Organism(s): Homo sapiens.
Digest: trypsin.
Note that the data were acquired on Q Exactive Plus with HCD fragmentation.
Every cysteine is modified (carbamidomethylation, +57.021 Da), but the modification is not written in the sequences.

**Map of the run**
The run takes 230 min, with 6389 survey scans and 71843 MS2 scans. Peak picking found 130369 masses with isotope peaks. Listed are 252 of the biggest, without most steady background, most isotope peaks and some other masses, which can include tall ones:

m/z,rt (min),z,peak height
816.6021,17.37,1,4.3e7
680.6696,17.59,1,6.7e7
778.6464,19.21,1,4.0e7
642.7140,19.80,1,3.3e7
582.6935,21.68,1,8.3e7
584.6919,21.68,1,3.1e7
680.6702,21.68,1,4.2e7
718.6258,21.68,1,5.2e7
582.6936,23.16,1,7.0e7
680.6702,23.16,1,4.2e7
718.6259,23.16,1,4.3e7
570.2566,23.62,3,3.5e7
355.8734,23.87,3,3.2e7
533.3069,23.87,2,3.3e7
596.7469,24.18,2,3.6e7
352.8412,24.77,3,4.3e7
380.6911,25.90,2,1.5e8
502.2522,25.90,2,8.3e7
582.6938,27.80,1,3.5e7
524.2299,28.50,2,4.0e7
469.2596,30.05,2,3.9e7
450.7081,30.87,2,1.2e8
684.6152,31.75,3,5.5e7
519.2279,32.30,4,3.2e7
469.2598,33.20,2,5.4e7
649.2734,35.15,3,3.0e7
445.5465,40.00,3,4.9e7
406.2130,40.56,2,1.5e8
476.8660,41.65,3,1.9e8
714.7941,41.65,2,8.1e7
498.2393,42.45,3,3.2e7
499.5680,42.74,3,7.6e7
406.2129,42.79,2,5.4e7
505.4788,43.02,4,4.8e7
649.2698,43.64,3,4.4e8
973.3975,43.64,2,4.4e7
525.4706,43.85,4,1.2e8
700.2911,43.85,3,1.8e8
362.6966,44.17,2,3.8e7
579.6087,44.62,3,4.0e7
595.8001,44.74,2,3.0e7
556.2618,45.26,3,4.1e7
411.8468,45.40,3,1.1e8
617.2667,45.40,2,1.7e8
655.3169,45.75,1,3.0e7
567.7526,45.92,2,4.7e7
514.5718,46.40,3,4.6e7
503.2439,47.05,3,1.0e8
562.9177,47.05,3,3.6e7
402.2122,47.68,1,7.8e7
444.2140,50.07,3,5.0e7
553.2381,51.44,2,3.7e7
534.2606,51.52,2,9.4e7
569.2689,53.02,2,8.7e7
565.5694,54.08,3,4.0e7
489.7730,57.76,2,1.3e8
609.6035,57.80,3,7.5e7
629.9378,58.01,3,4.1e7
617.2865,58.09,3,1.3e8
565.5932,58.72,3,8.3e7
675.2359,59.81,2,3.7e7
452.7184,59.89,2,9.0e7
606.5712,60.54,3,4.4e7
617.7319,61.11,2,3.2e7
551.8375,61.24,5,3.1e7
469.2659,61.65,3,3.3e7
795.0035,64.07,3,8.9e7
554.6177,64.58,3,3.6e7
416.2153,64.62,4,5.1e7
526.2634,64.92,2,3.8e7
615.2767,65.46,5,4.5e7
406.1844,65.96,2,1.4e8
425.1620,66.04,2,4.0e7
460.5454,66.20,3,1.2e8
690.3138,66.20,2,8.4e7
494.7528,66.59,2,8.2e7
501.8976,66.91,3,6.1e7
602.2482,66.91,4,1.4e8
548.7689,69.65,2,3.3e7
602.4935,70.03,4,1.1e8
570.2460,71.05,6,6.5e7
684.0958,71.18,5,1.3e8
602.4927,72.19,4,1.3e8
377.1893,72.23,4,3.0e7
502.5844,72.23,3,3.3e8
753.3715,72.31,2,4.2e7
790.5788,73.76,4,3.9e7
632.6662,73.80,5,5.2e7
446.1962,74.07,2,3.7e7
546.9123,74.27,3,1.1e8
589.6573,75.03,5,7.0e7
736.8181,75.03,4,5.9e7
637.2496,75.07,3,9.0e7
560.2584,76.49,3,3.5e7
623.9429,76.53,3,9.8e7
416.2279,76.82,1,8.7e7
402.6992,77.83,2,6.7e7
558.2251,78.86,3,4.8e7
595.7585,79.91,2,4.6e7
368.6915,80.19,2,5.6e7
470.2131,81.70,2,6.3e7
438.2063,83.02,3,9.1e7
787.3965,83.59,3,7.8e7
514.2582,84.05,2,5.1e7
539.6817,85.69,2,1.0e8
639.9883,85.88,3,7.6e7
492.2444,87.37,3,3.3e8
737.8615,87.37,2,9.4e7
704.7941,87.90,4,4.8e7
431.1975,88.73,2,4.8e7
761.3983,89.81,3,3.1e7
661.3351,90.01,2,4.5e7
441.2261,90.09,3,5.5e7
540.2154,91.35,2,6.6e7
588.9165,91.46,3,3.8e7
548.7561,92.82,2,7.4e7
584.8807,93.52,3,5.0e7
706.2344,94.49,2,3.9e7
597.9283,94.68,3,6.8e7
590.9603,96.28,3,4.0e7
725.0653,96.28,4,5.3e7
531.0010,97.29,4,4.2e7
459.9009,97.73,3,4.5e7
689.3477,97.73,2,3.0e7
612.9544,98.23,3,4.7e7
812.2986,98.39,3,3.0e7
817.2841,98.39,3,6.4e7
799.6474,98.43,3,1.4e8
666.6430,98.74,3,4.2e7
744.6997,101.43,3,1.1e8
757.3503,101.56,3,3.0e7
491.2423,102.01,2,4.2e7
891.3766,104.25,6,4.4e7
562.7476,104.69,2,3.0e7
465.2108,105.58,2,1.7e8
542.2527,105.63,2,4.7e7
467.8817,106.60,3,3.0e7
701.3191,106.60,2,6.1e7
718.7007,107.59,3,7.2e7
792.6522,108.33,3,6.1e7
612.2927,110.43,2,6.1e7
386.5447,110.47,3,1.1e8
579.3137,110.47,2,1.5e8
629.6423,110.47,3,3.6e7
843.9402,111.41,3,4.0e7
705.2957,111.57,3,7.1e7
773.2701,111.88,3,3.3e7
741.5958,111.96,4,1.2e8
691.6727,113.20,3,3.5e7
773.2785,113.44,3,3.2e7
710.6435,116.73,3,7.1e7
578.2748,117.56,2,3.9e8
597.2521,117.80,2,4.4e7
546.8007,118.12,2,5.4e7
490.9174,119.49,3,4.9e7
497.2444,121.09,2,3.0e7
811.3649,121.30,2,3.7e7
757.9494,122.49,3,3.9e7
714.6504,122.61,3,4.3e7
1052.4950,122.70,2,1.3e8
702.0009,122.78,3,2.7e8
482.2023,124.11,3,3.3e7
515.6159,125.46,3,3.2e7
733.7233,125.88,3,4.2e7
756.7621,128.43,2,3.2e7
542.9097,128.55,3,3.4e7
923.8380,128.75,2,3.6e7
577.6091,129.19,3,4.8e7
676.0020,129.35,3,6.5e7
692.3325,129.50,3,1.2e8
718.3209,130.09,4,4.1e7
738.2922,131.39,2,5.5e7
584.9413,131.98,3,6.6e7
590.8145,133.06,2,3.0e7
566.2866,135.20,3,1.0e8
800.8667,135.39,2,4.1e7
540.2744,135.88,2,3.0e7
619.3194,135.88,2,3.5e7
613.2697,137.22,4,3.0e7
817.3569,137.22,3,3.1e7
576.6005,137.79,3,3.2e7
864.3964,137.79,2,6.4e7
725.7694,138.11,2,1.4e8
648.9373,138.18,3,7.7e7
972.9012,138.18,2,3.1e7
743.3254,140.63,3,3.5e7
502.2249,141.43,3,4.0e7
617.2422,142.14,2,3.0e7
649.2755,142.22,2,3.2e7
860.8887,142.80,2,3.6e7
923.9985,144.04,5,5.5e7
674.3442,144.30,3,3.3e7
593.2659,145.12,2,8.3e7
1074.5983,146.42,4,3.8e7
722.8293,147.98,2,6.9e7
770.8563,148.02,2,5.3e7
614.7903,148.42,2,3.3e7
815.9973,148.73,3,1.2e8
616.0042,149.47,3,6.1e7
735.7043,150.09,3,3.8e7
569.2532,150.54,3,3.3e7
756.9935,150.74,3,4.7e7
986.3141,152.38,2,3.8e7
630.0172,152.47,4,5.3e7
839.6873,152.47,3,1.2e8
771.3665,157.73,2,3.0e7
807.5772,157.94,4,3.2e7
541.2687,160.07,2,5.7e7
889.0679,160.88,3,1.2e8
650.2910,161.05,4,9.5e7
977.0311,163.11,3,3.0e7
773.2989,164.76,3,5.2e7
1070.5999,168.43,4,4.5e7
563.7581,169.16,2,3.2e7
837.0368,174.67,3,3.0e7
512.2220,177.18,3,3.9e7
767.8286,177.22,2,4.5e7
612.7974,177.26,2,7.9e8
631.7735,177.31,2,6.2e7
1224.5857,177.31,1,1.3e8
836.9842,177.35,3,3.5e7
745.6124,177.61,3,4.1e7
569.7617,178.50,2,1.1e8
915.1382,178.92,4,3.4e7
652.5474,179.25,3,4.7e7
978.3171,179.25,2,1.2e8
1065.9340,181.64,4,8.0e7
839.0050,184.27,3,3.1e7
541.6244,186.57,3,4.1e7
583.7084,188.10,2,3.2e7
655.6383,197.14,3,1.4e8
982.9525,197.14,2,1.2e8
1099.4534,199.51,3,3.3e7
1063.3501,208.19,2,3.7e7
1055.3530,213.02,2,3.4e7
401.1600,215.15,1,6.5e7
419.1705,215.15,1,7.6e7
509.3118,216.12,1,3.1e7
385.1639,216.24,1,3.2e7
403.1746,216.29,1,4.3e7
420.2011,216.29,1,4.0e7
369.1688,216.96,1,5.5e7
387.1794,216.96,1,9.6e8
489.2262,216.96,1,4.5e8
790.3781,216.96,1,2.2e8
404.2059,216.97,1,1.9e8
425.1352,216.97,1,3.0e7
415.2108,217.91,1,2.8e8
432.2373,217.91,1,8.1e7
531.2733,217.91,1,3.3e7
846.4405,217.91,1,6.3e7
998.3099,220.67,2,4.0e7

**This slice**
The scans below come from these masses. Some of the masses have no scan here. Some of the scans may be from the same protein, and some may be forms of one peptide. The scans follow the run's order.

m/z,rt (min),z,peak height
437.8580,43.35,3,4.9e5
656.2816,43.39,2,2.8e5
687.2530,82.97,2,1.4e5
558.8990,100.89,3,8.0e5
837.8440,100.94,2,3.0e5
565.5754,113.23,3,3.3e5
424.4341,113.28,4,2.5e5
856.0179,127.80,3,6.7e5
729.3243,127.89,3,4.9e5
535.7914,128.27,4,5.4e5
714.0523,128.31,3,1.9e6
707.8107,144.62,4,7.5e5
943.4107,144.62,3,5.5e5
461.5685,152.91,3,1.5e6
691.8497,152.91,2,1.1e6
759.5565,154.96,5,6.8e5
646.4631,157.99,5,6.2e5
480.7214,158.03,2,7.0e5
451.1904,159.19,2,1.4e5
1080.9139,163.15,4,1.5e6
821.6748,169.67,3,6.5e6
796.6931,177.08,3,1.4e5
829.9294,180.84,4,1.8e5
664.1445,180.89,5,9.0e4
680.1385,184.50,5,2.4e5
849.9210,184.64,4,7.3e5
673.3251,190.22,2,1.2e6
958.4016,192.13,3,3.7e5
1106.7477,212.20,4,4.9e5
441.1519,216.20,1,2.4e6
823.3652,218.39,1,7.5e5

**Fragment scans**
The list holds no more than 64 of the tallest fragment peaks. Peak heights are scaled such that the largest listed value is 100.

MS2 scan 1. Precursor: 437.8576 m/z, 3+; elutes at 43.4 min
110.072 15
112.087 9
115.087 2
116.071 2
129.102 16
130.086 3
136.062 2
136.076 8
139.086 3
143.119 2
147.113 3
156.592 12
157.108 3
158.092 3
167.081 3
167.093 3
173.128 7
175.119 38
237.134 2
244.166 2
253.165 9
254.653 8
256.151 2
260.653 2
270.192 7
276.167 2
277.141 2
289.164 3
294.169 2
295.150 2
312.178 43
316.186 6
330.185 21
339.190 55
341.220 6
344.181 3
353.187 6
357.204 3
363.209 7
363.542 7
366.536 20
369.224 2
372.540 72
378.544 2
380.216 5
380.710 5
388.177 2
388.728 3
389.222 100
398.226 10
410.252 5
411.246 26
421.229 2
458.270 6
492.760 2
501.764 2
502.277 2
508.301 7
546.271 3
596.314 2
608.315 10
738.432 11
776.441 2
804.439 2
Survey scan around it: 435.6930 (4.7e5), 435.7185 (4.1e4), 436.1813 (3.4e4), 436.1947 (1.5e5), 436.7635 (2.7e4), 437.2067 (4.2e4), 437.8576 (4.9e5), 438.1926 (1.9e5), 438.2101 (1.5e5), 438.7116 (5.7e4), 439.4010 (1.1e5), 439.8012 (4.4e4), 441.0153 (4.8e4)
Ion assignments:
175.12 y1
312.18 y2
156.59 y2 2+
411.25 y3
508.30 y4
254.65 y4 2+
270.19 b2
157.11 y1-H2O
158.09 y1-NH3
294.17 y2-H2O
295.15 y2-NH3
289.16 y5-H3PO4 2+
253.17 b2-NH3
410.25 b4-H3PO4
110.07 immonium H
112.09 immonium R-NH3
Putative peptide: LRAS[Phospho]ES[Phospho]PVHR (prob. 0.99)
Protein: Polyisoprenoid diphosphate/phosphate phosphohydrolase PLPP6 (PLPP6, Q8IY26)

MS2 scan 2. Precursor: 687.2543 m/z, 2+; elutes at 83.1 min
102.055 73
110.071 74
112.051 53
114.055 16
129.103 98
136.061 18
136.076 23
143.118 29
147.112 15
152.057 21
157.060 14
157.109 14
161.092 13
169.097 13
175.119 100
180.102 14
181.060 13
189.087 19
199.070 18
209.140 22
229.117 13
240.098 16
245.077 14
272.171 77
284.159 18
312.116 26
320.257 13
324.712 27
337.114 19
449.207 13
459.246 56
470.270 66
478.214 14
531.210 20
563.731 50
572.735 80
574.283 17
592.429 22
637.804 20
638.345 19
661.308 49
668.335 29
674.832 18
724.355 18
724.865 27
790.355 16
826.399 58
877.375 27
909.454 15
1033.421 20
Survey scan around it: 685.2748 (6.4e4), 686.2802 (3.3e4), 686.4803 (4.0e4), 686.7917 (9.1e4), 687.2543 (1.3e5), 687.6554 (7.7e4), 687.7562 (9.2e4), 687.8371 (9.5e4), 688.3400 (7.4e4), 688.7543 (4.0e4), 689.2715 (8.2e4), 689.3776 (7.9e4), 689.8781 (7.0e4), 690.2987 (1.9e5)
Ion assignments:
175.12 y1
459.25 y3
574.28 y4
661.31 y5
790.36 y6
877.38 y7
114.06 b1
157.11 y1-H2O
1033.42 y9-H3PO4
312.12 b3-H3PO4
102.06 immonium E
110.07 immonium H
Putative peptide: [Acetyl]-AES[Phospho]SSESDHFR (prob. 0.65); alternatively [Acetyl]-AESS[Phospho]SESDHFR (prob. 0.35)
Protein: Centrosomal protein of 128 kDa (CEP128, Q6ZU80)

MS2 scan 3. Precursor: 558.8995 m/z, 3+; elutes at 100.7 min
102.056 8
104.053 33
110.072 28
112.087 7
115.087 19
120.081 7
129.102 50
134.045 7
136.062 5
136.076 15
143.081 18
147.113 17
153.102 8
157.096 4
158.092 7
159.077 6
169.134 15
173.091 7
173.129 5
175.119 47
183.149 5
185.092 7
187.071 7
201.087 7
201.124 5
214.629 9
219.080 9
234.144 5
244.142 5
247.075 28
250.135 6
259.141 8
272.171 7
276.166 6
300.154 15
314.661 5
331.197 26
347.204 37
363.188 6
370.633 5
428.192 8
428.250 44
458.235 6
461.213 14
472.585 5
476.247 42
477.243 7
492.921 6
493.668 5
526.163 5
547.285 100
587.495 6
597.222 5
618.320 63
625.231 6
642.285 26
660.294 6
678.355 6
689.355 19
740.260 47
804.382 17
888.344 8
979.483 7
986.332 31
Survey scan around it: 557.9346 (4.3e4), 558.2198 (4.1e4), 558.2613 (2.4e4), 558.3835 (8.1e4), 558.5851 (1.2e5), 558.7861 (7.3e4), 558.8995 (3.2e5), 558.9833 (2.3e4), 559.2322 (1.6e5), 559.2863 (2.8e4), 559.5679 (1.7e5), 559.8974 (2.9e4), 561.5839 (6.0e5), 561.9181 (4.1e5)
Ion assignments:
175.12 y1
276.17 y2
347.20 y3
476.25 y4
547.29 y5
618.32 y6
689.36 y7
804.38 y8
244.14 b2
526.16 b4
625.23 b5
740.26 b6
370.63 b6 2+
986.33 b8
493.67 b8 2+
158.09 y1-NH3
259.14 y2-NH3
458.24 y4-H2O
428.19 b4-H3PO4
642.29 b6-H3PO4
888.34 b8-H3PO4
115.09 internal AA-CO
143.08 internal AA
159.08 internal DA-CO
173.09 internal AT
187.07 internal DA
201.09 internal AE
219.08 internal DM-CO
247.08 internal DM
102.06 immonium E
104.05 immonium M
112.09 immonium R-NH3
Putative peptide: SRS[Phospho]DVDMDAAAEATR (prob. 0.90); alternatively S[Phospho]RSDVDMDAAAEATR (prob. 0.10)
Protein: Rho guanine nucleotide exchange factor 11 (ARHGEF11, O15085)

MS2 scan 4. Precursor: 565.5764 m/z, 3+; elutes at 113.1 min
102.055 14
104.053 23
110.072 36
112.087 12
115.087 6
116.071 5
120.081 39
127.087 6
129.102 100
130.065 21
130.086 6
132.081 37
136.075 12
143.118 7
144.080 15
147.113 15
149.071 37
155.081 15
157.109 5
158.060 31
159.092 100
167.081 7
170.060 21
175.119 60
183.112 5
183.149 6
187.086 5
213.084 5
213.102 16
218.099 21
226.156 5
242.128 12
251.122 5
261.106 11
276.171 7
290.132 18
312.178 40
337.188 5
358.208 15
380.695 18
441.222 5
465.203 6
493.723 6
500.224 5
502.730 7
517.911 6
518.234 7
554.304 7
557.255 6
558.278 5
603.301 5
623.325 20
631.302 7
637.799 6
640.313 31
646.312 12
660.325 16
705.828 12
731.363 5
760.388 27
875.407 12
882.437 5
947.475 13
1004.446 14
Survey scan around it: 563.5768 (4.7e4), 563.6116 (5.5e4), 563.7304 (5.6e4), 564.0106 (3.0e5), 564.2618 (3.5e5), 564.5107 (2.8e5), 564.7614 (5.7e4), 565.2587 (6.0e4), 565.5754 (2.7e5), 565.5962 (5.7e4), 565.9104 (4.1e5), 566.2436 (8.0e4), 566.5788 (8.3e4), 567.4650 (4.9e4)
Ion assignments:
175.12 y1
312.18 y2
441.22 y3
554.30 y4
157.11 y1-H2O
623.33 y5-H3PO4
760.39 y6-H3PO4
380.70 y6-H3PO4 2+
875.41 y7-H3PO4
1004.45 y8-H3PO4
502.73 y8-H3PO4 2+
640.31 y10-H3PO4 2+
705.83 y11-H3PO4 2+
290.13 a2
276.17 internal FK
102.06 immonium E
104.05 immonium M
110.07 immonium H
112.09 immonium R-NH3
120.08 immonium F
159.09 immonium W
Putative peptide: WMFKEDHS[Phospho]LEHR (prob. 0.99)
Protein: Gamma-aminobutyric acid receptor-associated protein-like 2 (GABARAPL2, P60520)

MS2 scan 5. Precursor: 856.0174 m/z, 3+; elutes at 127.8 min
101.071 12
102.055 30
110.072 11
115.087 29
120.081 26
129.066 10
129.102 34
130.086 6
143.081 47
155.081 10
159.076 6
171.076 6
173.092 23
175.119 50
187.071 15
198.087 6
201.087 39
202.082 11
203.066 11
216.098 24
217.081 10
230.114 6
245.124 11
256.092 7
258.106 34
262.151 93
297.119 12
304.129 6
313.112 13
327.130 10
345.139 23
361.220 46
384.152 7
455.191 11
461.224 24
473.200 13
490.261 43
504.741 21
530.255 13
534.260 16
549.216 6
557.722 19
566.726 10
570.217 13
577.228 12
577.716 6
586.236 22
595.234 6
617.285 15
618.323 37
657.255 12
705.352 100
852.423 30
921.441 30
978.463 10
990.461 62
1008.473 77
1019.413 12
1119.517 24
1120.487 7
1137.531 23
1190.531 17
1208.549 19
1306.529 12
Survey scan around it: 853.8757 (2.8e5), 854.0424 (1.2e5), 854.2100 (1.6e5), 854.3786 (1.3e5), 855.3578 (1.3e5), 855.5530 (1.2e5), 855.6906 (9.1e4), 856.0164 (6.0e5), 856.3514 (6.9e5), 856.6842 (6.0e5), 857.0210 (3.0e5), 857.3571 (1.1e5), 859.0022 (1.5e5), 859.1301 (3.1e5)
Ion assignments:
175.12 y1
262.15 y2
361.22 y3
490.26 y4
618.32 y5
705.35 y6
852.42 y7
1019.41 y8
1306.53 y11
143.08 b2
258.11 b3
345.14 b4
473.20 b5
245.12 y2-NH3
921.44 y8-H3PO4
461.22 y8-H3PO4 2+
1008.47 y9-H3PO4
504.74 y9-H3PO4 2+
1137.53 y10-H3PO4
1208.55 y11-H3PO4
327.13 b4-H2O
455.19 b5-H2O
570.22 b6-NH3
657.26 b7-NH3
115.09 a2
230.11 a3
129.07 internal GA
159.08 internal TG
173.09 internal AE-CO
187.07 internal AD
198.09 internal SQ-H2O
201.09 internal AE
202.08 internal NS
203.07 internal DS
216.10 internal SQ
217.08 internal ES
101.07 immonium Q
102.06 immonium E
120.08 immonium F
Putative peptide: AADSQNSGEGNTGAAESS[Phospho]FSQEVSR (prob. 0.99)
Protein: Nucleoprotein TPR (TPR, P12270)

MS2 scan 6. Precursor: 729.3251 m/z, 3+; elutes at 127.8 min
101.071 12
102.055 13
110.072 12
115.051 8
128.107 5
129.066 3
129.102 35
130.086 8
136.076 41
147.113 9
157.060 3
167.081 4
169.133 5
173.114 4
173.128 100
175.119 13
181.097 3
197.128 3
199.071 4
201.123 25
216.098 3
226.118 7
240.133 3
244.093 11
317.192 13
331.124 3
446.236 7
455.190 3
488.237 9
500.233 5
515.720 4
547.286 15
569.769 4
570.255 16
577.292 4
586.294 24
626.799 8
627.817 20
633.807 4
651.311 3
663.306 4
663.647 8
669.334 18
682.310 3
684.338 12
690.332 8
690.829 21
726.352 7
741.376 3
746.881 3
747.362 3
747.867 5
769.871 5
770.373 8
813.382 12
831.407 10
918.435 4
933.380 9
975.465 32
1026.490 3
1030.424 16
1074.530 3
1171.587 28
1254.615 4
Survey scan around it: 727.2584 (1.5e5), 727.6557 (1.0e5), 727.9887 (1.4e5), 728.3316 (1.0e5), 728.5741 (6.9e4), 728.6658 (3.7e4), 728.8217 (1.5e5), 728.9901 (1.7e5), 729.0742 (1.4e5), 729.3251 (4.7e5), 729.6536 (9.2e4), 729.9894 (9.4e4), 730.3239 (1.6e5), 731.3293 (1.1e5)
Ion assignments:
175.12 y1
317.19 y3
446.24 y4
547.29 y5
684.34 y6
831.41 y7
918.44 y8
975.47 y9
488.24 y9 2+
1074.53 y10
1171.59 y11
586.29 y11 2+
201.12 b2
577.29 y11-H2O 2+
1254.62 y12-H3PO4
627.82 y12-H3PO4 2+
240.13 b3-H2O
173.13 a2
115.05 internal GG
169.13 internal PV-CO
197.13 internal PV
216.10 internal GGT
244.09 internal GGE
331.12 internal GGES
102.06 immonium E
110.07 immonium H
Putative peptide: SLGGESSGGTT[Phospho]PVGSFHTEAAR via the M+1 peak (prob. 0.85); alternatively SLGGES[Phospho]SGGTTPVGSFHTEAAR via the M+1 peak (prob. 0.05)
Protein: Rho guanine nucleotide exchange factor 11 (ARHGEF11, O15085)

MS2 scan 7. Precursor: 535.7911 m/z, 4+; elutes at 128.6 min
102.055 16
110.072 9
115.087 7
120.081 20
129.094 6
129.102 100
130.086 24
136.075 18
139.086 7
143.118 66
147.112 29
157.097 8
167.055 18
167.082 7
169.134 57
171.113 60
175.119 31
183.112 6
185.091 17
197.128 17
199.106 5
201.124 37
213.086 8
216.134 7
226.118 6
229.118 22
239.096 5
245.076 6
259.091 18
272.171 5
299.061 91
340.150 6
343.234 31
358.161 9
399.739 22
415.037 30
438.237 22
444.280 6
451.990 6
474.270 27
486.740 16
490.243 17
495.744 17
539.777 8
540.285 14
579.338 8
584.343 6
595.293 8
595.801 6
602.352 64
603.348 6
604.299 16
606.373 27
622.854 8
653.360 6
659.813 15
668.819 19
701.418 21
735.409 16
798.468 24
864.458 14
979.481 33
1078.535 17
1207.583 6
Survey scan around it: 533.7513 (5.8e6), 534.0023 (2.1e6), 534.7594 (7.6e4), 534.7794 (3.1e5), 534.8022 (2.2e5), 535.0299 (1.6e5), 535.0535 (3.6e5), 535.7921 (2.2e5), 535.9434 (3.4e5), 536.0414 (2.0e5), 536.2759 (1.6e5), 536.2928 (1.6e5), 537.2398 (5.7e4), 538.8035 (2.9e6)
Ion assignments:
147.11 y1
343.23 y3
444.28 y4
602.35 y6
701.42 y7
798.47 y8
399.74 y8 2+
216.13 b2
157.10 b3 2+
653.36 b7
129.10 y1-H2O
130.09 y1-NH3
584.34 y6-H2O
199.11 b2-NH3
474.27 b10-H3PO4 2+
579.34 b12-H3PO4 2+
622.85 b13-H3PO4 2+
438.24 internal PSGPV
Putative peptide: KSPSGPVKS[Phospho]PPLSPVGTTPVK (prob. 0.95)
Protein: Ashwin (C2orf49, Q9BVC5)

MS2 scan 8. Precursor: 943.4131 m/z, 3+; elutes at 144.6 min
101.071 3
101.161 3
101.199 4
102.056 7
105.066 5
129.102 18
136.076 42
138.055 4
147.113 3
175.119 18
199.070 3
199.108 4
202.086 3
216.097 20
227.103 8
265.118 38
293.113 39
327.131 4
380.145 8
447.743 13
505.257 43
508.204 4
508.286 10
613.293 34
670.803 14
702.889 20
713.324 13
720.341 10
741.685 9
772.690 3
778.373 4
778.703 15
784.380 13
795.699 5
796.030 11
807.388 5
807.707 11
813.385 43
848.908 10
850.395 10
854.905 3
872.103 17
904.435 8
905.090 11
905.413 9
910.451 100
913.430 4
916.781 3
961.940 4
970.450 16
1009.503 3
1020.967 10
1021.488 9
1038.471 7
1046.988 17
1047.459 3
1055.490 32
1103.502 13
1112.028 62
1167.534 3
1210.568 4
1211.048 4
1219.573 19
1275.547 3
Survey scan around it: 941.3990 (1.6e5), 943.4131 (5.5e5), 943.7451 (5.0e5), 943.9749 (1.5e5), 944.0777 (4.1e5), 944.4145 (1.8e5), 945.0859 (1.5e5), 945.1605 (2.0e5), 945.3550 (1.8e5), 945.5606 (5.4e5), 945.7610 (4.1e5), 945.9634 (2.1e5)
Ion assignments:
175.12 y1
508.29 y4
447.74 y7 2+
1009.50 y8
505.26 y8 2+
613.29 y10 2+
670.80 y11 2+
720.34 y12 2+
784.38 y13 2+
848.91 y14 2+
913.43 y15 2+
970.45 y16 2+
1020.97 y17 2+
293.11 b2
380.15 b3
508.20 b4
961.94 y16-NH3 2+
1055.49 y18-H3PO4 2+
1112.03 y19-H3PO4 2+
1219.57 y21-H3PO4 2+
1047.46 b18-H3PO4 2+
265.12 a2
216.10 internal SQ
101.07 immonium Q
102.06 immonium E
136.08 immonium Y
Putative peptide: YESQLS[Phospho]TNEEKVDTDDRTEGYLR (prob. 0.95)
Protein: Zinc transporter ZIP6 (SLC39A6, Q13433)

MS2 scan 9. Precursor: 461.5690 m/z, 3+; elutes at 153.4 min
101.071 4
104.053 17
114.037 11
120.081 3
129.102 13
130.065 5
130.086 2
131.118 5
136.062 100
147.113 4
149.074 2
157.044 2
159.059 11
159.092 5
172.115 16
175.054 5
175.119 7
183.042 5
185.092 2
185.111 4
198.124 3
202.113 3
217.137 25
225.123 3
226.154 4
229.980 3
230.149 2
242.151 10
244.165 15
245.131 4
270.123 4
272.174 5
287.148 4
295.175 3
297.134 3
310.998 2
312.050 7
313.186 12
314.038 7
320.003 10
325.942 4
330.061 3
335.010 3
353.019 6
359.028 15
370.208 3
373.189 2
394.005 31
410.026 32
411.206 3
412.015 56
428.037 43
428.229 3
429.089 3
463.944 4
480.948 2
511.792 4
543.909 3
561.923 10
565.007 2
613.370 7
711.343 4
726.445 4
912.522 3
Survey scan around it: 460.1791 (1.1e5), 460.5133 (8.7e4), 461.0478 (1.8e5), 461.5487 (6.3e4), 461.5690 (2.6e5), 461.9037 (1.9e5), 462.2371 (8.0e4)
Ion assignments:
147.11 y1
244.17 y2
711.34 y6
245.13 b2
373.19 b3
129.10 y1-H2O
130.09 y1-NH3
226.15 y2-H2O
313.19 y3-H3PO4
613.37 y6-H3PO4
726.45 y7-H3PO4
912.52 y8-H3PO4
217.14 a2
101.07 immonium Q
104.05 immonium M
159.09 immonium W
Putative peptide: MLQWLATKS[Phospho]PK (prob. 0.85); alternatively MLQWLAT[Phospho]KSPK (prob. 0.15)
Protein: Abasic site processing protein HMCES (HMCES, Q96FZ2)

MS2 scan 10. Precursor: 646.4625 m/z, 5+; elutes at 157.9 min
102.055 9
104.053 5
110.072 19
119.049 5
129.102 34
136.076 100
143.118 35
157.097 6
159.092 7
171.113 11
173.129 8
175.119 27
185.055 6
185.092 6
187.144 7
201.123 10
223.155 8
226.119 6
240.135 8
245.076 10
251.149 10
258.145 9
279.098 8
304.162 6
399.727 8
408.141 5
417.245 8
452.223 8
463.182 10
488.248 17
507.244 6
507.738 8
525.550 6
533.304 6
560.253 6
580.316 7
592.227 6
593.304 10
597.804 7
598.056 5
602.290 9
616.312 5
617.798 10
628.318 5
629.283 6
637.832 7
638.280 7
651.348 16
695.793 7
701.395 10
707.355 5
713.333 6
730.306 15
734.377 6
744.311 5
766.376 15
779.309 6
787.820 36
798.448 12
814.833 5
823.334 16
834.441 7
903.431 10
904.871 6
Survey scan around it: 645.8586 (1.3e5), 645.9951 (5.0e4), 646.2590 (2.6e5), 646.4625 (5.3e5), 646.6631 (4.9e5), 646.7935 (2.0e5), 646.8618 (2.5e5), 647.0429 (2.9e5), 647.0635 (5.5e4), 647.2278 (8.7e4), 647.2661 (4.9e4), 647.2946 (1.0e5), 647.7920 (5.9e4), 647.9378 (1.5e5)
Ion assignments:
175.12 y1
304.16 y2
417.25 y3
580.32 y4
651.35 y5
766.38 y6
903.43 y7
452.22 y7 2+
638.28 y10 2+
695.79 y11 2+
779.31 y12 2+
171.11 b2
616.31 b6
507.24 y8-H2O 2+
507.74 y8-NH3 2+
629.28 y10-H2O 2+
730.31 y12-H3PO4 2+
787.82 y13-H3PO4 2+
823.33 y14-H3PO4 2+
904.87 y15-H3PO4 2+
713.33 b7-NH3
143.12 a2
157.10 internal PS-CO
185.09 internal PS
240.14 internal KE-H2O
245.08 internal DE
258.15 internal KE
279.10 internal YD
408.14 internal YDE
463.18 internal PSYD
592.23 internal PSYDE
102.06 immonium E
104.05 immonium M
110.07 immonium H
136.08 immonium Y
Putative peptide: GLKEGMNPSYDEYADS[Phospho]DEDQHDAYLER via the M+1 peak (prob. 0.95); alternatively GLKEGMN[Deamidated]PSYDEYADS[Phospho]DEDQHDAYLER (prob. 0.05)
Protein: FACT complex subunit SSRP1 (SSRP1, Q08945)

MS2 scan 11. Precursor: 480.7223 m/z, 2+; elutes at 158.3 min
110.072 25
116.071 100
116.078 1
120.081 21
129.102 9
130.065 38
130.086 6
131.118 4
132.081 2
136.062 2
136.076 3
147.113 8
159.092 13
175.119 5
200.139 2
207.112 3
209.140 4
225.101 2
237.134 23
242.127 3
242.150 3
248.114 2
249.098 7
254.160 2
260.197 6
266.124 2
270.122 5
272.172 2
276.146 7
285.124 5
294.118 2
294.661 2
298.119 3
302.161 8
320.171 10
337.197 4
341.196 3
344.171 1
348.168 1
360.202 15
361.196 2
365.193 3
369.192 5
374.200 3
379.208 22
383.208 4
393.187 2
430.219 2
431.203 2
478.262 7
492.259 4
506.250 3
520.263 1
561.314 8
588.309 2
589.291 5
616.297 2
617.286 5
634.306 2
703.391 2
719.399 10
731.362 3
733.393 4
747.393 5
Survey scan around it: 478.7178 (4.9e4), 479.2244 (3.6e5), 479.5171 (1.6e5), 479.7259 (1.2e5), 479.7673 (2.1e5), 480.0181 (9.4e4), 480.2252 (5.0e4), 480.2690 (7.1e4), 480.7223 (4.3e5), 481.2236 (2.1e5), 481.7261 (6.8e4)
Ion assignments:
116.07 y1
242.15 b2
379.21 b3
361.20 b3-H2O
561.31 b5-H3PO4
747.39 b6-H3PO4
374.20 b6-H3PO4 2+
365.19 internal QHV
110.07 immonium H
159.09 immonium W
Putative peptide: IQHVT[Phospho]WP (prob. 0.95)
Protein: Ashwin (C2orf49, Q9BVC5)

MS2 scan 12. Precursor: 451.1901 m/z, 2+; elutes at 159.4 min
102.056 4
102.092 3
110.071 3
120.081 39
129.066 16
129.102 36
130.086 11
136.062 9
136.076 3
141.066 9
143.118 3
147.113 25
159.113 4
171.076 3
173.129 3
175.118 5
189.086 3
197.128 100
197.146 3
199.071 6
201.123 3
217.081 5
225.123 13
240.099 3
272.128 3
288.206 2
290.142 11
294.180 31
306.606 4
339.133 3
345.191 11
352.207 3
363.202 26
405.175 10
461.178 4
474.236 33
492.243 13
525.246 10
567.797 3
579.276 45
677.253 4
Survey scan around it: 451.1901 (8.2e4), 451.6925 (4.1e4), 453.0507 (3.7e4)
Ion assignments:
147.11 y1
294.18 y2
461.18 y3
677.25 y5
339.13 y5 2+
225.12 b2
129.10 y1-H2O
130.09 y1-NH3
363.20 y3-H3PO4
492.24 y4-H3PO4
579.28 y5-H3PO4
290.14 y5-H3PO4 2+
197.13 a2
173.13 internal LS-CO
189.09 internal SE-CO
199.07 internal SE-H2O
201.12 internal LS
217.08 internal SE
102.06 immonium E
120.08 immonium F
Putative peptide: [Gln->pyro-Glu]-QLSES[Phospho]FK (prob. 0.99)
Protein: FACT complex subunit SSRP1 (SSRP1, Q08945)

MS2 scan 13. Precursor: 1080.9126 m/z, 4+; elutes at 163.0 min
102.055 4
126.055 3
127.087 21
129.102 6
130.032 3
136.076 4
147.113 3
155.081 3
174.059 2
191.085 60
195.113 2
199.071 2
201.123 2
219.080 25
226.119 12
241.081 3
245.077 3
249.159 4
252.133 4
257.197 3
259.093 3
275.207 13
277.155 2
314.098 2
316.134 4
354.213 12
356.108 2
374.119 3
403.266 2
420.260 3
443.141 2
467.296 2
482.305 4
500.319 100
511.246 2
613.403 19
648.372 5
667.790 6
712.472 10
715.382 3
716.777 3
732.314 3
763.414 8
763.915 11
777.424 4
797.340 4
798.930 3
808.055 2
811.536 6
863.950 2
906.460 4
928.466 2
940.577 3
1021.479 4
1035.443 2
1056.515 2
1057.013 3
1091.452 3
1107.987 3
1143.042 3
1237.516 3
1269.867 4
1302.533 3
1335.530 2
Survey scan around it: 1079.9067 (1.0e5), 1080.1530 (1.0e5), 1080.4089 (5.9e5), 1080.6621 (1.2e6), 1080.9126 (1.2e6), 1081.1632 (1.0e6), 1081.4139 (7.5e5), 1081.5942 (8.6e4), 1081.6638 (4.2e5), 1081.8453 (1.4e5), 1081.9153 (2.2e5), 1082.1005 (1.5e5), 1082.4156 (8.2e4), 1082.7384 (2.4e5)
Ion assignments: no assignments
Putative peptide: no peptide assigned

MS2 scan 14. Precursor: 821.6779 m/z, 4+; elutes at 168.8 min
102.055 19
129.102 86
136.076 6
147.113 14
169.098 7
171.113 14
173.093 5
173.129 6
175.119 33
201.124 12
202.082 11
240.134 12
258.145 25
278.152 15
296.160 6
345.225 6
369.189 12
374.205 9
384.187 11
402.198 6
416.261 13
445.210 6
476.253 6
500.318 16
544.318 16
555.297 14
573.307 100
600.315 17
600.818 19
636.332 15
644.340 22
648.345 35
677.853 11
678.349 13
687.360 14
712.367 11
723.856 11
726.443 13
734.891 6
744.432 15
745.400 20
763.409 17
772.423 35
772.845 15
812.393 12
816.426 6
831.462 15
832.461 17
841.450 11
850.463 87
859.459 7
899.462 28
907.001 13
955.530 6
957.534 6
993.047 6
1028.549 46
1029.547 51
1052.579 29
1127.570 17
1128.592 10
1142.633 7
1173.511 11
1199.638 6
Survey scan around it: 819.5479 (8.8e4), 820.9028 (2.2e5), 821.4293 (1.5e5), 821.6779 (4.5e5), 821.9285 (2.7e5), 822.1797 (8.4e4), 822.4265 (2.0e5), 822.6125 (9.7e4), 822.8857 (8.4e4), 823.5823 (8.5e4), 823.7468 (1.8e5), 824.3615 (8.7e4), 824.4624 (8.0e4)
Ion assignments: no assignments
Putative peptide: no peptide assigned

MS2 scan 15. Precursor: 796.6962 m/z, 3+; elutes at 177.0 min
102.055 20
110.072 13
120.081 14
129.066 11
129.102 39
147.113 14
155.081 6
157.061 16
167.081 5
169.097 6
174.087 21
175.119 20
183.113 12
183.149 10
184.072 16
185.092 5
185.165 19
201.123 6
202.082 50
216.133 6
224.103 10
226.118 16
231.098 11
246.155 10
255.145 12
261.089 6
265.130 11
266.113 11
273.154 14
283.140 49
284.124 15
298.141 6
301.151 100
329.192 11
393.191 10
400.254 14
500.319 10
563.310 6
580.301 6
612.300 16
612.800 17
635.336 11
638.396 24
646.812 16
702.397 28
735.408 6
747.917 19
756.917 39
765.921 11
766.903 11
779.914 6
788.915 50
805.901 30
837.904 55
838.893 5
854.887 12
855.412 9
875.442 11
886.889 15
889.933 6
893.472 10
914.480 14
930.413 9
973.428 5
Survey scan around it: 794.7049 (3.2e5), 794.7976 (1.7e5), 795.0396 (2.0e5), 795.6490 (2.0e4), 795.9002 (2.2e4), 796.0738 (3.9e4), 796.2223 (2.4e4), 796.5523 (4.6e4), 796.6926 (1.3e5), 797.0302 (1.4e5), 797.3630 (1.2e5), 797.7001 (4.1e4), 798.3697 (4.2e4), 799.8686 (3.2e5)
Ion assignments:
175.12 y1
246.16 y2
393.19 y3
702.40 y6
612.30 y10 2+
886.89 y15 2+
202.08 b2
301.15 b3
329.19 y3-CH4SO
638.40 y6-CH4SO
563.31 y10-H3PO4 2+
580.30 y10-CH4SO 2+
646.81 y11-H3PO4 2+
837.90 y15-H3PO4 2+
184.07 b2-H2O
283.14 b3-H2O
284.12 b3-NH3
174.09 a2
273.15 a3
155.08 internal PG
183.11 internal LS-H2O
201.12 internal LS
612.80 y10 2+ isotope
Putative peptide: NSVLSDPGLDS[Phospho]PRTS[Phospho]PVIM[Oxidation]AR (prob. 0.80); alternatively NSVLSDPGLDS[Phospho]PRT[Phospho]SPVIM[Oxidation]AR (prob. 0.10)
Protein: Rho guanine nucleotide exchange factor 11 (ARHGEF11, O15085)

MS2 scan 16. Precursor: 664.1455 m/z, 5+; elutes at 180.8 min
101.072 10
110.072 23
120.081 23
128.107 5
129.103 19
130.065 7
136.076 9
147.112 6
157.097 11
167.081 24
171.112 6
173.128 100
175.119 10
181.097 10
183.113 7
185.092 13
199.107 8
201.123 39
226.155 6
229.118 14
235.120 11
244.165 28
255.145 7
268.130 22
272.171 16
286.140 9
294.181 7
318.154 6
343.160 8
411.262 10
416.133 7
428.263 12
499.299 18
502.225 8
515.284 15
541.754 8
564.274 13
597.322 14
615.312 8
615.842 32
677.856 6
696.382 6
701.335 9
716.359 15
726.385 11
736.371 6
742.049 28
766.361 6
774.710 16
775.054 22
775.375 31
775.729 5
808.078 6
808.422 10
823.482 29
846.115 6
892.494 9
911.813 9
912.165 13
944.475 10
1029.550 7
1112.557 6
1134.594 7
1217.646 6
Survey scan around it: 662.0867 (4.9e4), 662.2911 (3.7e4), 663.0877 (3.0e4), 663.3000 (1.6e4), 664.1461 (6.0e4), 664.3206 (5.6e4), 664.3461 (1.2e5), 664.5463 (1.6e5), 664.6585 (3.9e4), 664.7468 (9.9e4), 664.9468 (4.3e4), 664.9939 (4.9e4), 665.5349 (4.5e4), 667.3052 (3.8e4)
Ion assignments:
175.12 y1
272.17 y2
428.26 y4
499.30 y5
823.48 y8
564.27 y10 2+
774.71 y21 3+
944.48 y26 3+
201.12 b2
255.15 y2-NH3
892.49 y9-H3PO4
1029.55 y10-H3PO4
515.28 y10-H3PO4 2+
1112.56 y21-H3PO4 2+
183.11 b2-H2O
173.13 a2
129.10 internal GV-CO
157.10 internal GV
167.08 internal PS-H2O
171.11 internal VA
181.10 internal TP-H2O
185.09 internal PS
199.11 internal TP
235.12 internal PH
268.13 internal PST-H2O
286.14 internal PST
411.26 internal PTLV
597.32 internal PSTPTL
101.07 immonium Q
110.07 immonium H
120.08 immonium F
Putative peptide: TVPSTPTLVVPHRTDGFAEAIHS[Phospho]PQVAGVPR (prob. 0.90)
Protein: Nucleoprotein TPR (TPR, P12270)

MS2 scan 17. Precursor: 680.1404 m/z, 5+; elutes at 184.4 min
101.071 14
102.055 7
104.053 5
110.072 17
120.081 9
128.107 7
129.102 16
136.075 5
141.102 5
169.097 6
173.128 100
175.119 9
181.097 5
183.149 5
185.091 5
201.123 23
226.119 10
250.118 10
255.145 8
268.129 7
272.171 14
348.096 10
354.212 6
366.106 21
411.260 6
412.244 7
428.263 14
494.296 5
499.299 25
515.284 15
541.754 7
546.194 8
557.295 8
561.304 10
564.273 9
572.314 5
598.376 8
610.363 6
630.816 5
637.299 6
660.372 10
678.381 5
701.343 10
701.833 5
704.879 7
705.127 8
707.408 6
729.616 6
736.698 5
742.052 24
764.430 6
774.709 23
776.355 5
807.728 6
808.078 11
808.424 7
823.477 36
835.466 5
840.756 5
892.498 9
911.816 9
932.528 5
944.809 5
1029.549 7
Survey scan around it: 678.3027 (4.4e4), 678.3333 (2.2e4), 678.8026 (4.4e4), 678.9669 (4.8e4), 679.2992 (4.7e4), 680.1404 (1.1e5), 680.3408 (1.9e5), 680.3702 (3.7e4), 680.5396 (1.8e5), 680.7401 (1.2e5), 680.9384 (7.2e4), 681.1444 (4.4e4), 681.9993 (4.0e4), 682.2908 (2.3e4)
Ion assignments:
175.12 y1
272.17 y2
428.26 y4
499.30 y5
823.48 y8
412.24 y8 2+
564.27 y10 2+
774.71 y21 3+
807.73 y22 3+
840.76 y23 3+
201.12 b2
255.15 y2-NH3
354.21 y3-NH3
892.50 y9-H3PO4
1029.55 y10-H3PO4
515.28 y10-H3PO4 2+
173.13 a2
185.09 internal PS
226.12 internal PQ
348.10 internal PST[Phospho]-H2O
366.11 internal PST[Phospho]
411.26 internal PTLV
101.07 immonium Q
102.06 immonium E
110.07 immonium H
120.08 immonium F
Putative peptide: TVPST[Phospho]PTLVVPHRTDGFAEAIHS[Phospho]PQVAGVPR (prob. 0.50); alternatively TVPS[Phospho]TPTLVVPHRTDGFAEAIHS[Phospho]PQVAGVPR (prob. 0.20); alternatively TVPSTPT[Phospho]LVVPHRTDGFAEAIHS[Phospho]PQVAGVPR (prob. 0.10); alternatively TVPSTPTLVVPHRT[Phospho]DGFAEAIHS[Phospho]PQVAGVPR (prob. 0.05)
Protein: Nucleoprotein TPR (TPR, P12270)

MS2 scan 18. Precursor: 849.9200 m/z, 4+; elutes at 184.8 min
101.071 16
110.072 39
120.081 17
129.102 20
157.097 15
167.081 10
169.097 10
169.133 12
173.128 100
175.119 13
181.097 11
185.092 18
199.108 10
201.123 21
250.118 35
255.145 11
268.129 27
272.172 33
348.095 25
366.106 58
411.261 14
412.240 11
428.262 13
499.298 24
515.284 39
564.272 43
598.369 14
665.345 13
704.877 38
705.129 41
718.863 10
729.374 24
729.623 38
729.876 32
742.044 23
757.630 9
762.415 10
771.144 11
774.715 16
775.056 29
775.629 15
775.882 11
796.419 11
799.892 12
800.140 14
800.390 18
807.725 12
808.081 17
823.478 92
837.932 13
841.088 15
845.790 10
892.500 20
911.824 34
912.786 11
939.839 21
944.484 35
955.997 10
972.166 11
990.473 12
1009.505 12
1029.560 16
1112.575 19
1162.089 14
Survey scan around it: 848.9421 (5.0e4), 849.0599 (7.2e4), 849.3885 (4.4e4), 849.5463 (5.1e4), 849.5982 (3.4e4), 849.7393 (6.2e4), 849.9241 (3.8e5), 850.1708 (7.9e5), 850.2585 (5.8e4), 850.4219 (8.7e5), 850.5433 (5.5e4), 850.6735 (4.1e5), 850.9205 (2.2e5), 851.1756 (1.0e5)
Ion assignments:
175.12 y1
272.17 y2
428.26 y4
499.30 y5
598.37 y6
823.48 y8
412.24 y8 2+
990.47 y9
564.27 y10 2+
774.72 y21 3+
807.73 y22 3+
944.48 y26 3+
775.63 y28 4+
799.89 y29 4+
201.12 b2
255.15 y2-NH3
892.50 y9-H3PO4
1029.56 y10-H3PO4
515.28 y10-H3PO4 2+
1112.58 y21-H3PO4 2+
173.13 a2
129.10 internal GV-CO
157.10 internal GV
167.08 internal PS-H2O
181.10 internal PT-H2O
185.09 internal PS
199.11 internal PT
348.10 internal PST[Phospho]-H2O
366.11 internal PST[Phospho]
411.26 internal PTLV
101.07 immonium Q
110.07 immonium H
120.08 immonium F
775.06 y21 3+ isotope
775.88 y28 4+ isotope
800.14 y29 4+ isotope
800.39 y29 4+ 2nd isotope
Putative peptide: TVPST[Phospho]PTLVVPHRTDGFAEAIHS[Phospho]PQVAGVPR (prob. 0.50); alternatively TVPS[Phospho]TPTLVVPHRTDGFAEAIHS[Phospho]PQVAGVPR (prob. 0.25); alternatively TVPSTPT[Phospho]LVVPHRTDGFAEAIHS[Phospho]PQVAGVPR (prob. 0.10)
Protein: Nucleoprotein TPR (TPR, P12270)

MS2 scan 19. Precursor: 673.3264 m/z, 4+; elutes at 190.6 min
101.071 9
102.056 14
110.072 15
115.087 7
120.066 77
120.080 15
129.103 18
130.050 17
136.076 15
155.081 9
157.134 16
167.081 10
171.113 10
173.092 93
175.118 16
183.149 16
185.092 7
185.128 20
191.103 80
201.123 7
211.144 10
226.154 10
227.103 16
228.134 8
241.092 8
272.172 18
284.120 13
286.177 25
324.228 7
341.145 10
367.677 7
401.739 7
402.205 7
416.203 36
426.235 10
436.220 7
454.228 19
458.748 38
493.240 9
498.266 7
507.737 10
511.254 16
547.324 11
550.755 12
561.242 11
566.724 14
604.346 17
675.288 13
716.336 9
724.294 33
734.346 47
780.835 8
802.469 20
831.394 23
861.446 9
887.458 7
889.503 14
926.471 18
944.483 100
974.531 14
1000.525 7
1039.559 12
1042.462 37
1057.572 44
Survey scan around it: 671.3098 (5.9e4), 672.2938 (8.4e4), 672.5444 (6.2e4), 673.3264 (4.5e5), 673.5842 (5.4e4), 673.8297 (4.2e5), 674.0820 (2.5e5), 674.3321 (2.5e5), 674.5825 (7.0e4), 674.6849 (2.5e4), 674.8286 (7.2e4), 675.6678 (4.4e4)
Ion assignments:
802.47 y8
401.74 y8 2+
889.50 y9
566.72 b10 2+
724.29 b13 2+
780.84 b14 2+
129.10 y1-H2O
1000.53 y10-NH3
101.07 immonium Q
136.08 immonium Y
Putative peptide: KRSDSSGGY[Phospho]NLSDIIQSPSSTGLLK (prob. 0.55)
Protein: Inhibitor of Bruton tyrosine kinase (IBTK, Q9P2D0), if the peptide is right

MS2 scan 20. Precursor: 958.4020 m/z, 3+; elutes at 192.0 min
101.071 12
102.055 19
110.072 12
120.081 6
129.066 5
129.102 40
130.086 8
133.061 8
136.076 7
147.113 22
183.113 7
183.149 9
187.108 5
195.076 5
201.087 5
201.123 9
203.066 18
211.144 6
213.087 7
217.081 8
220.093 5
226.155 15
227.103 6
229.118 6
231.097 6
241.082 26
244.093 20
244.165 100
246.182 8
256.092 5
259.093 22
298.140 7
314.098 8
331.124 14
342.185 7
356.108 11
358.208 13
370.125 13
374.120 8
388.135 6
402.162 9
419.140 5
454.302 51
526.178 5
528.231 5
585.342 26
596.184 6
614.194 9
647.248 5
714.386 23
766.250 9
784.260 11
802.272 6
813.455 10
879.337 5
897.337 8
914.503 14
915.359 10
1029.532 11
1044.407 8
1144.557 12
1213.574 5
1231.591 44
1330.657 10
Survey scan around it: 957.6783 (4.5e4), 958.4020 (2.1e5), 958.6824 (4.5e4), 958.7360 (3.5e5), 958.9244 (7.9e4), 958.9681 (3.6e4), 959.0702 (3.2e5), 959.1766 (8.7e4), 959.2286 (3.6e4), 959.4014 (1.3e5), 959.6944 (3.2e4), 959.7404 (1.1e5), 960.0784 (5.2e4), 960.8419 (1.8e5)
Ion assignments:
147.11 y1
244.17 y2
454.30 y4
585.34 y5
714.39 y6
813.46 y7
914.50 y8
1029.53 y9
1144.56 y10
1231.59 y11
1330.66 y12
259.09 b2
388.14 b3
129.10 y1-H2O
130.09 y1-NH3
226.16 y2-H2O
1213.57 y11-H2O
241.08 b2-H2O
370.13 b3-H2O
614.19 b5-H2O
802.27 b7-H3PO4
915.36 b8-H3PO4
1044.41 b9-H3PO4
102.06 a1
231.10 a2
183.11 internal TV-H2O
183.15 internal PL-CO
187.11 internal VS
201.09 internal EA
201.12 internal TV
203.07 internal SD
211.14 internal PL
217.08 internal DT
229.12 internal VE
244.09 internal DQ
331.12 internal SDQ
342.19 internal MPL
356.11 internal EED-H2O
374.12 internal EED
402.16 internal ASDQ
419.14 internal SDDT
101.07 immonium Q
Putative peptide: EEEEDS[Phospho]TIEASDQVSDDTVEMPLPK (prob. 0.50); alternatively EEEEDSTIEAS[Phospho]DQVSDDTVEMPLPK (prob. 0.30); alternatively EEEEDST[Phospho]IEASDQVSDDTVEMPLPK (prob. 0.20)
Protein: Nucleoprotein TPR (TPR, P12270)

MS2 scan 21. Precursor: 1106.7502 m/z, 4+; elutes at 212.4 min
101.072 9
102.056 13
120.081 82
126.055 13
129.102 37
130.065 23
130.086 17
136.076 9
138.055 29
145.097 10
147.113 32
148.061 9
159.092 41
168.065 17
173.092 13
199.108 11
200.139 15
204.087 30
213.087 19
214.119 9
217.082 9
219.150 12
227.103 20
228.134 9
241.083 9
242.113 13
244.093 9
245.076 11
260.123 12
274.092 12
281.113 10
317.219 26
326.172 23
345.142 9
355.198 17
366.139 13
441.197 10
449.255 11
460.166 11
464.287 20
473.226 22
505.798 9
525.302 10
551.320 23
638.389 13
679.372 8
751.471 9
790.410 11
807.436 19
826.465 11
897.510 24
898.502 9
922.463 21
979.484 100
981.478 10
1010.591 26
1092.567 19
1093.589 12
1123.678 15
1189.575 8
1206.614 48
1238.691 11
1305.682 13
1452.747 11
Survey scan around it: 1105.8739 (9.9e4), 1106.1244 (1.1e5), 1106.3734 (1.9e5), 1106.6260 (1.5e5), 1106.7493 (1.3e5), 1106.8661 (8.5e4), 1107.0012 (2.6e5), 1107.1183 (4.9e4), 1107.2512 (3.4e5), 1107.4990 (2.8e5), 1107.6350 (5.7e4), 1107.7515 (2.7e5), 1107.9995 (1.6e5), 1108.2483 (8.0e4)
Ion assignments:
147.11 y1
317.22 y3
464.29 y4
551.32 y5
679.37 y6
807.44 y7
922.46 y8
979.48 y9
1092.57 y10
1206.61 y11
1305.68 y12
1452.75 y13
173.09 b2
260.12 b3
826.47 b8
897.51 b9
449.26 b9 2+
1010.59 b10
505.80 b10 2+
1123.68 b11
1238.69 b12
129.10 y1-H2O
130.09 y1-NH3
790.41 y7-NH3
1189.58 y11-NH3
242.11 b3-H2O
355.20 b4-H2O
145.10 a2
199.11 internal PE-CO
200.14 internal NL-CO
214.12 internal VN
217.08 internal DT
227.10 internal PE
228.13 internal NL
244.09 internal QD
326.17 internal PEV
345.14 internal DTQ
460.17 internal DTQD
101.07 immonium Q
102.06 immonium E
120.08 immonium F
159.09 immonium W
Putative peptide: TASIKPEVALLDTQDMENMS[Phospho]DDDGWEFVNLGDQQSFGIK (prob. 0.60); alternatively TASIKPEVALLDT[Phospho]QDMENMSDDDGWEFVNLGDQQSFGIK (prob. 0.40)
Protein: Importin-5 (IPO5, O00410)

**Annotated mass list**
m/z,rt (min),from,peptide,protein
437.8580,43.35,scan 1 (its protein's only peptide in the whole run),LRAS[Phospho]ES[Phospho]PVHR,PLPP6 (rests on one peptide)
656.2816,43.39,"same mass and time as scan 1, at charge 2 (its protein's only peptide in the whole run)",LRAS[Phospho]ES[Phospho]PVHR,PLPP6 (rests on one peptide)
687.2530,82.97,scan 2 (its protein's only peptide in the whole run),[Acetyl]-AES[Phospho]SSESDHFR (site uncertain),CEP128 (rests on one peptide)
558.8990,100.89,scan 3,SRS[Phospho]DVDMDAAAEATR (site uncertain),ARHGEF11
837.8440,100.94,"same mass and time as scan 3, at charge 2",SRS[Phospho]DVDMDAAAEATR (site uncertain),ARHGEF11
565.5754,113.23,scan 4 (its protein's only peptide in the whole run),WMFKEDHS[Phospho]LEHR,GABARAPL2 (rests on one peptide)
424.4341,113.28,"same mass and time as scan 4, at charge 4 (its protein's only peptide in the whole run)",WMFKEDHS[Phospho]LEHR,GABARAPL2 (rests on one peptide)
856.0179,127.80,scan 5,AADSQNSGEGNTGAAESS[Phospho]FSQEVSR,TPR
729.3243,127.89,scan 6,SLGGESSGGTT[Phospho]PVGSFHTEAAR via the M+1 peak (site uncertain),ARHGEF11
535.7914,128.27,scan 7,KSPSGPVKS[Phospho]PPLSPVGTTPVK,C2orf49
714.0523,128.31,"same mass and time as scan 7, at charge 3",KSPSGPVKS[Phospho]PPLSPVGTTPVK,C2orf49
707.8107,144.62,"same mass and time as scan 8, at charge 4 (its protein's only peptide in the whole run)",YESQLS[Phospho]TNEEKVDTDDRTEGYLR,SLC39A6 (rests on one peptide)
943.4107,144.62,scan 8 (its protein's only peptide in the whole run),YESQLS[Phospho]TNEEKVDTDDRTEGYLR,SLC39A6 (rests on one peptide)
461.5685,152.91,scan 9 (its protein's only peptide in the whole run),MLQWLATKS[Phospho]PK (site uncertain),HMCES (rests on one peptide)
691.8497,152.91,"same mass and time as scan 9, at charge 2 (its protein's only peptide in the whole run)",MLQWLATKS[Phospho]PK (site uncertain),HMCES (rests on one peptide)
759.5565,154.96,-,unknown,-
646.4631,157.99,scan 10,GLKEGMNPSYDEYADS[Phospho]DEDQHDAYLER via the M+1 peak,SSRP1
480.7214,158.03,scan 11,IQHVT[Phospho]WP,C2orf49
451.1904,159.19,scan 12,[Gln->pyro-Glu]-QLSES[Phospho]FK,SSRP1
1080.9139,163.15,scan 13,unknown,-
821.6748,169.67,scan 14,unknown,-
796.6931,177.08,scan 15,NSVLSDPGLDS[Phospho]PRTS[Phospho]PVIM[Oxidation]AR (site uncertain),ARHGEF11
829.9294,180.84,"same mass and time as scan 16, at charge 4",TVPSTPTLVVPHRTDGFAEAIHS[Phospho]PQVAGVPR,TPR
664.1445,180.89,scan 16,TVPSTPTLVVPHRTDGFAEAIHS[Phospho]PQVAGVPR,TPR
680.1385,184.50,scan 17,TVPST[Phospho]PTLVVPHRTDGFAEAIHS[Phospho]PQVAGVPR (site uncertain),TPR
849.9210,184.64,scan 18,TVPST[Phospho]PTLVVPHRTDGFAEAIHS[Phospho]PQVAGVPR (site uncertain),TPR
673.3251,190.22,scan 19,KRSDSSGGY[Phospho]NLSDIIQSPSSTGLLK (uncertain),"IBTK, if the peptide is right"
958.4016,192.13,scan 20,EEEEDS[Phospho]TIEASDQVSDDTVEMPLPK (site uncertain),TPR
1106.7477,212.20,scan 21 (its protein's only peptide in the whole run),TASIKPEVALLDTQDMENMS[Phospho]DDDGWEFVNLGDQQSFGIK (site uncertain),IPO5 (rests on one peptide)
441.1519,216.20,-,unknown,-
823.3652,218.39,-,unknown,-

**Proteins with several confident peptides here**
- Scans 3, 6 and 15: 3 peptides of Rho guanine nucleotide exchange factor 11 (ARHGEF11, O15085). These scans cover residues 241-261, 633-647 and 1452-1473 of its 1522 residues.
- Scans 5, 16, 17, 18 and 20: 3 peptides of Nucleoprotein TPR (TPR, P12270). These scans cover residues 1833-1857, 2031-2055 and 2133-2163 of its 2363 residues.
- Scans 7 and 11: 2 peptides of Ashwin (C2orf49, Q9BVC5). These scans cover residues 181-201 and 226-232 of its 232 residues.
- Scans 10 and 12: 2 peptides of FACT complex subunit SSRP1 (SSRP1, Q08945). These scans cover residues 429-455 and 655-661 of its 709 residues.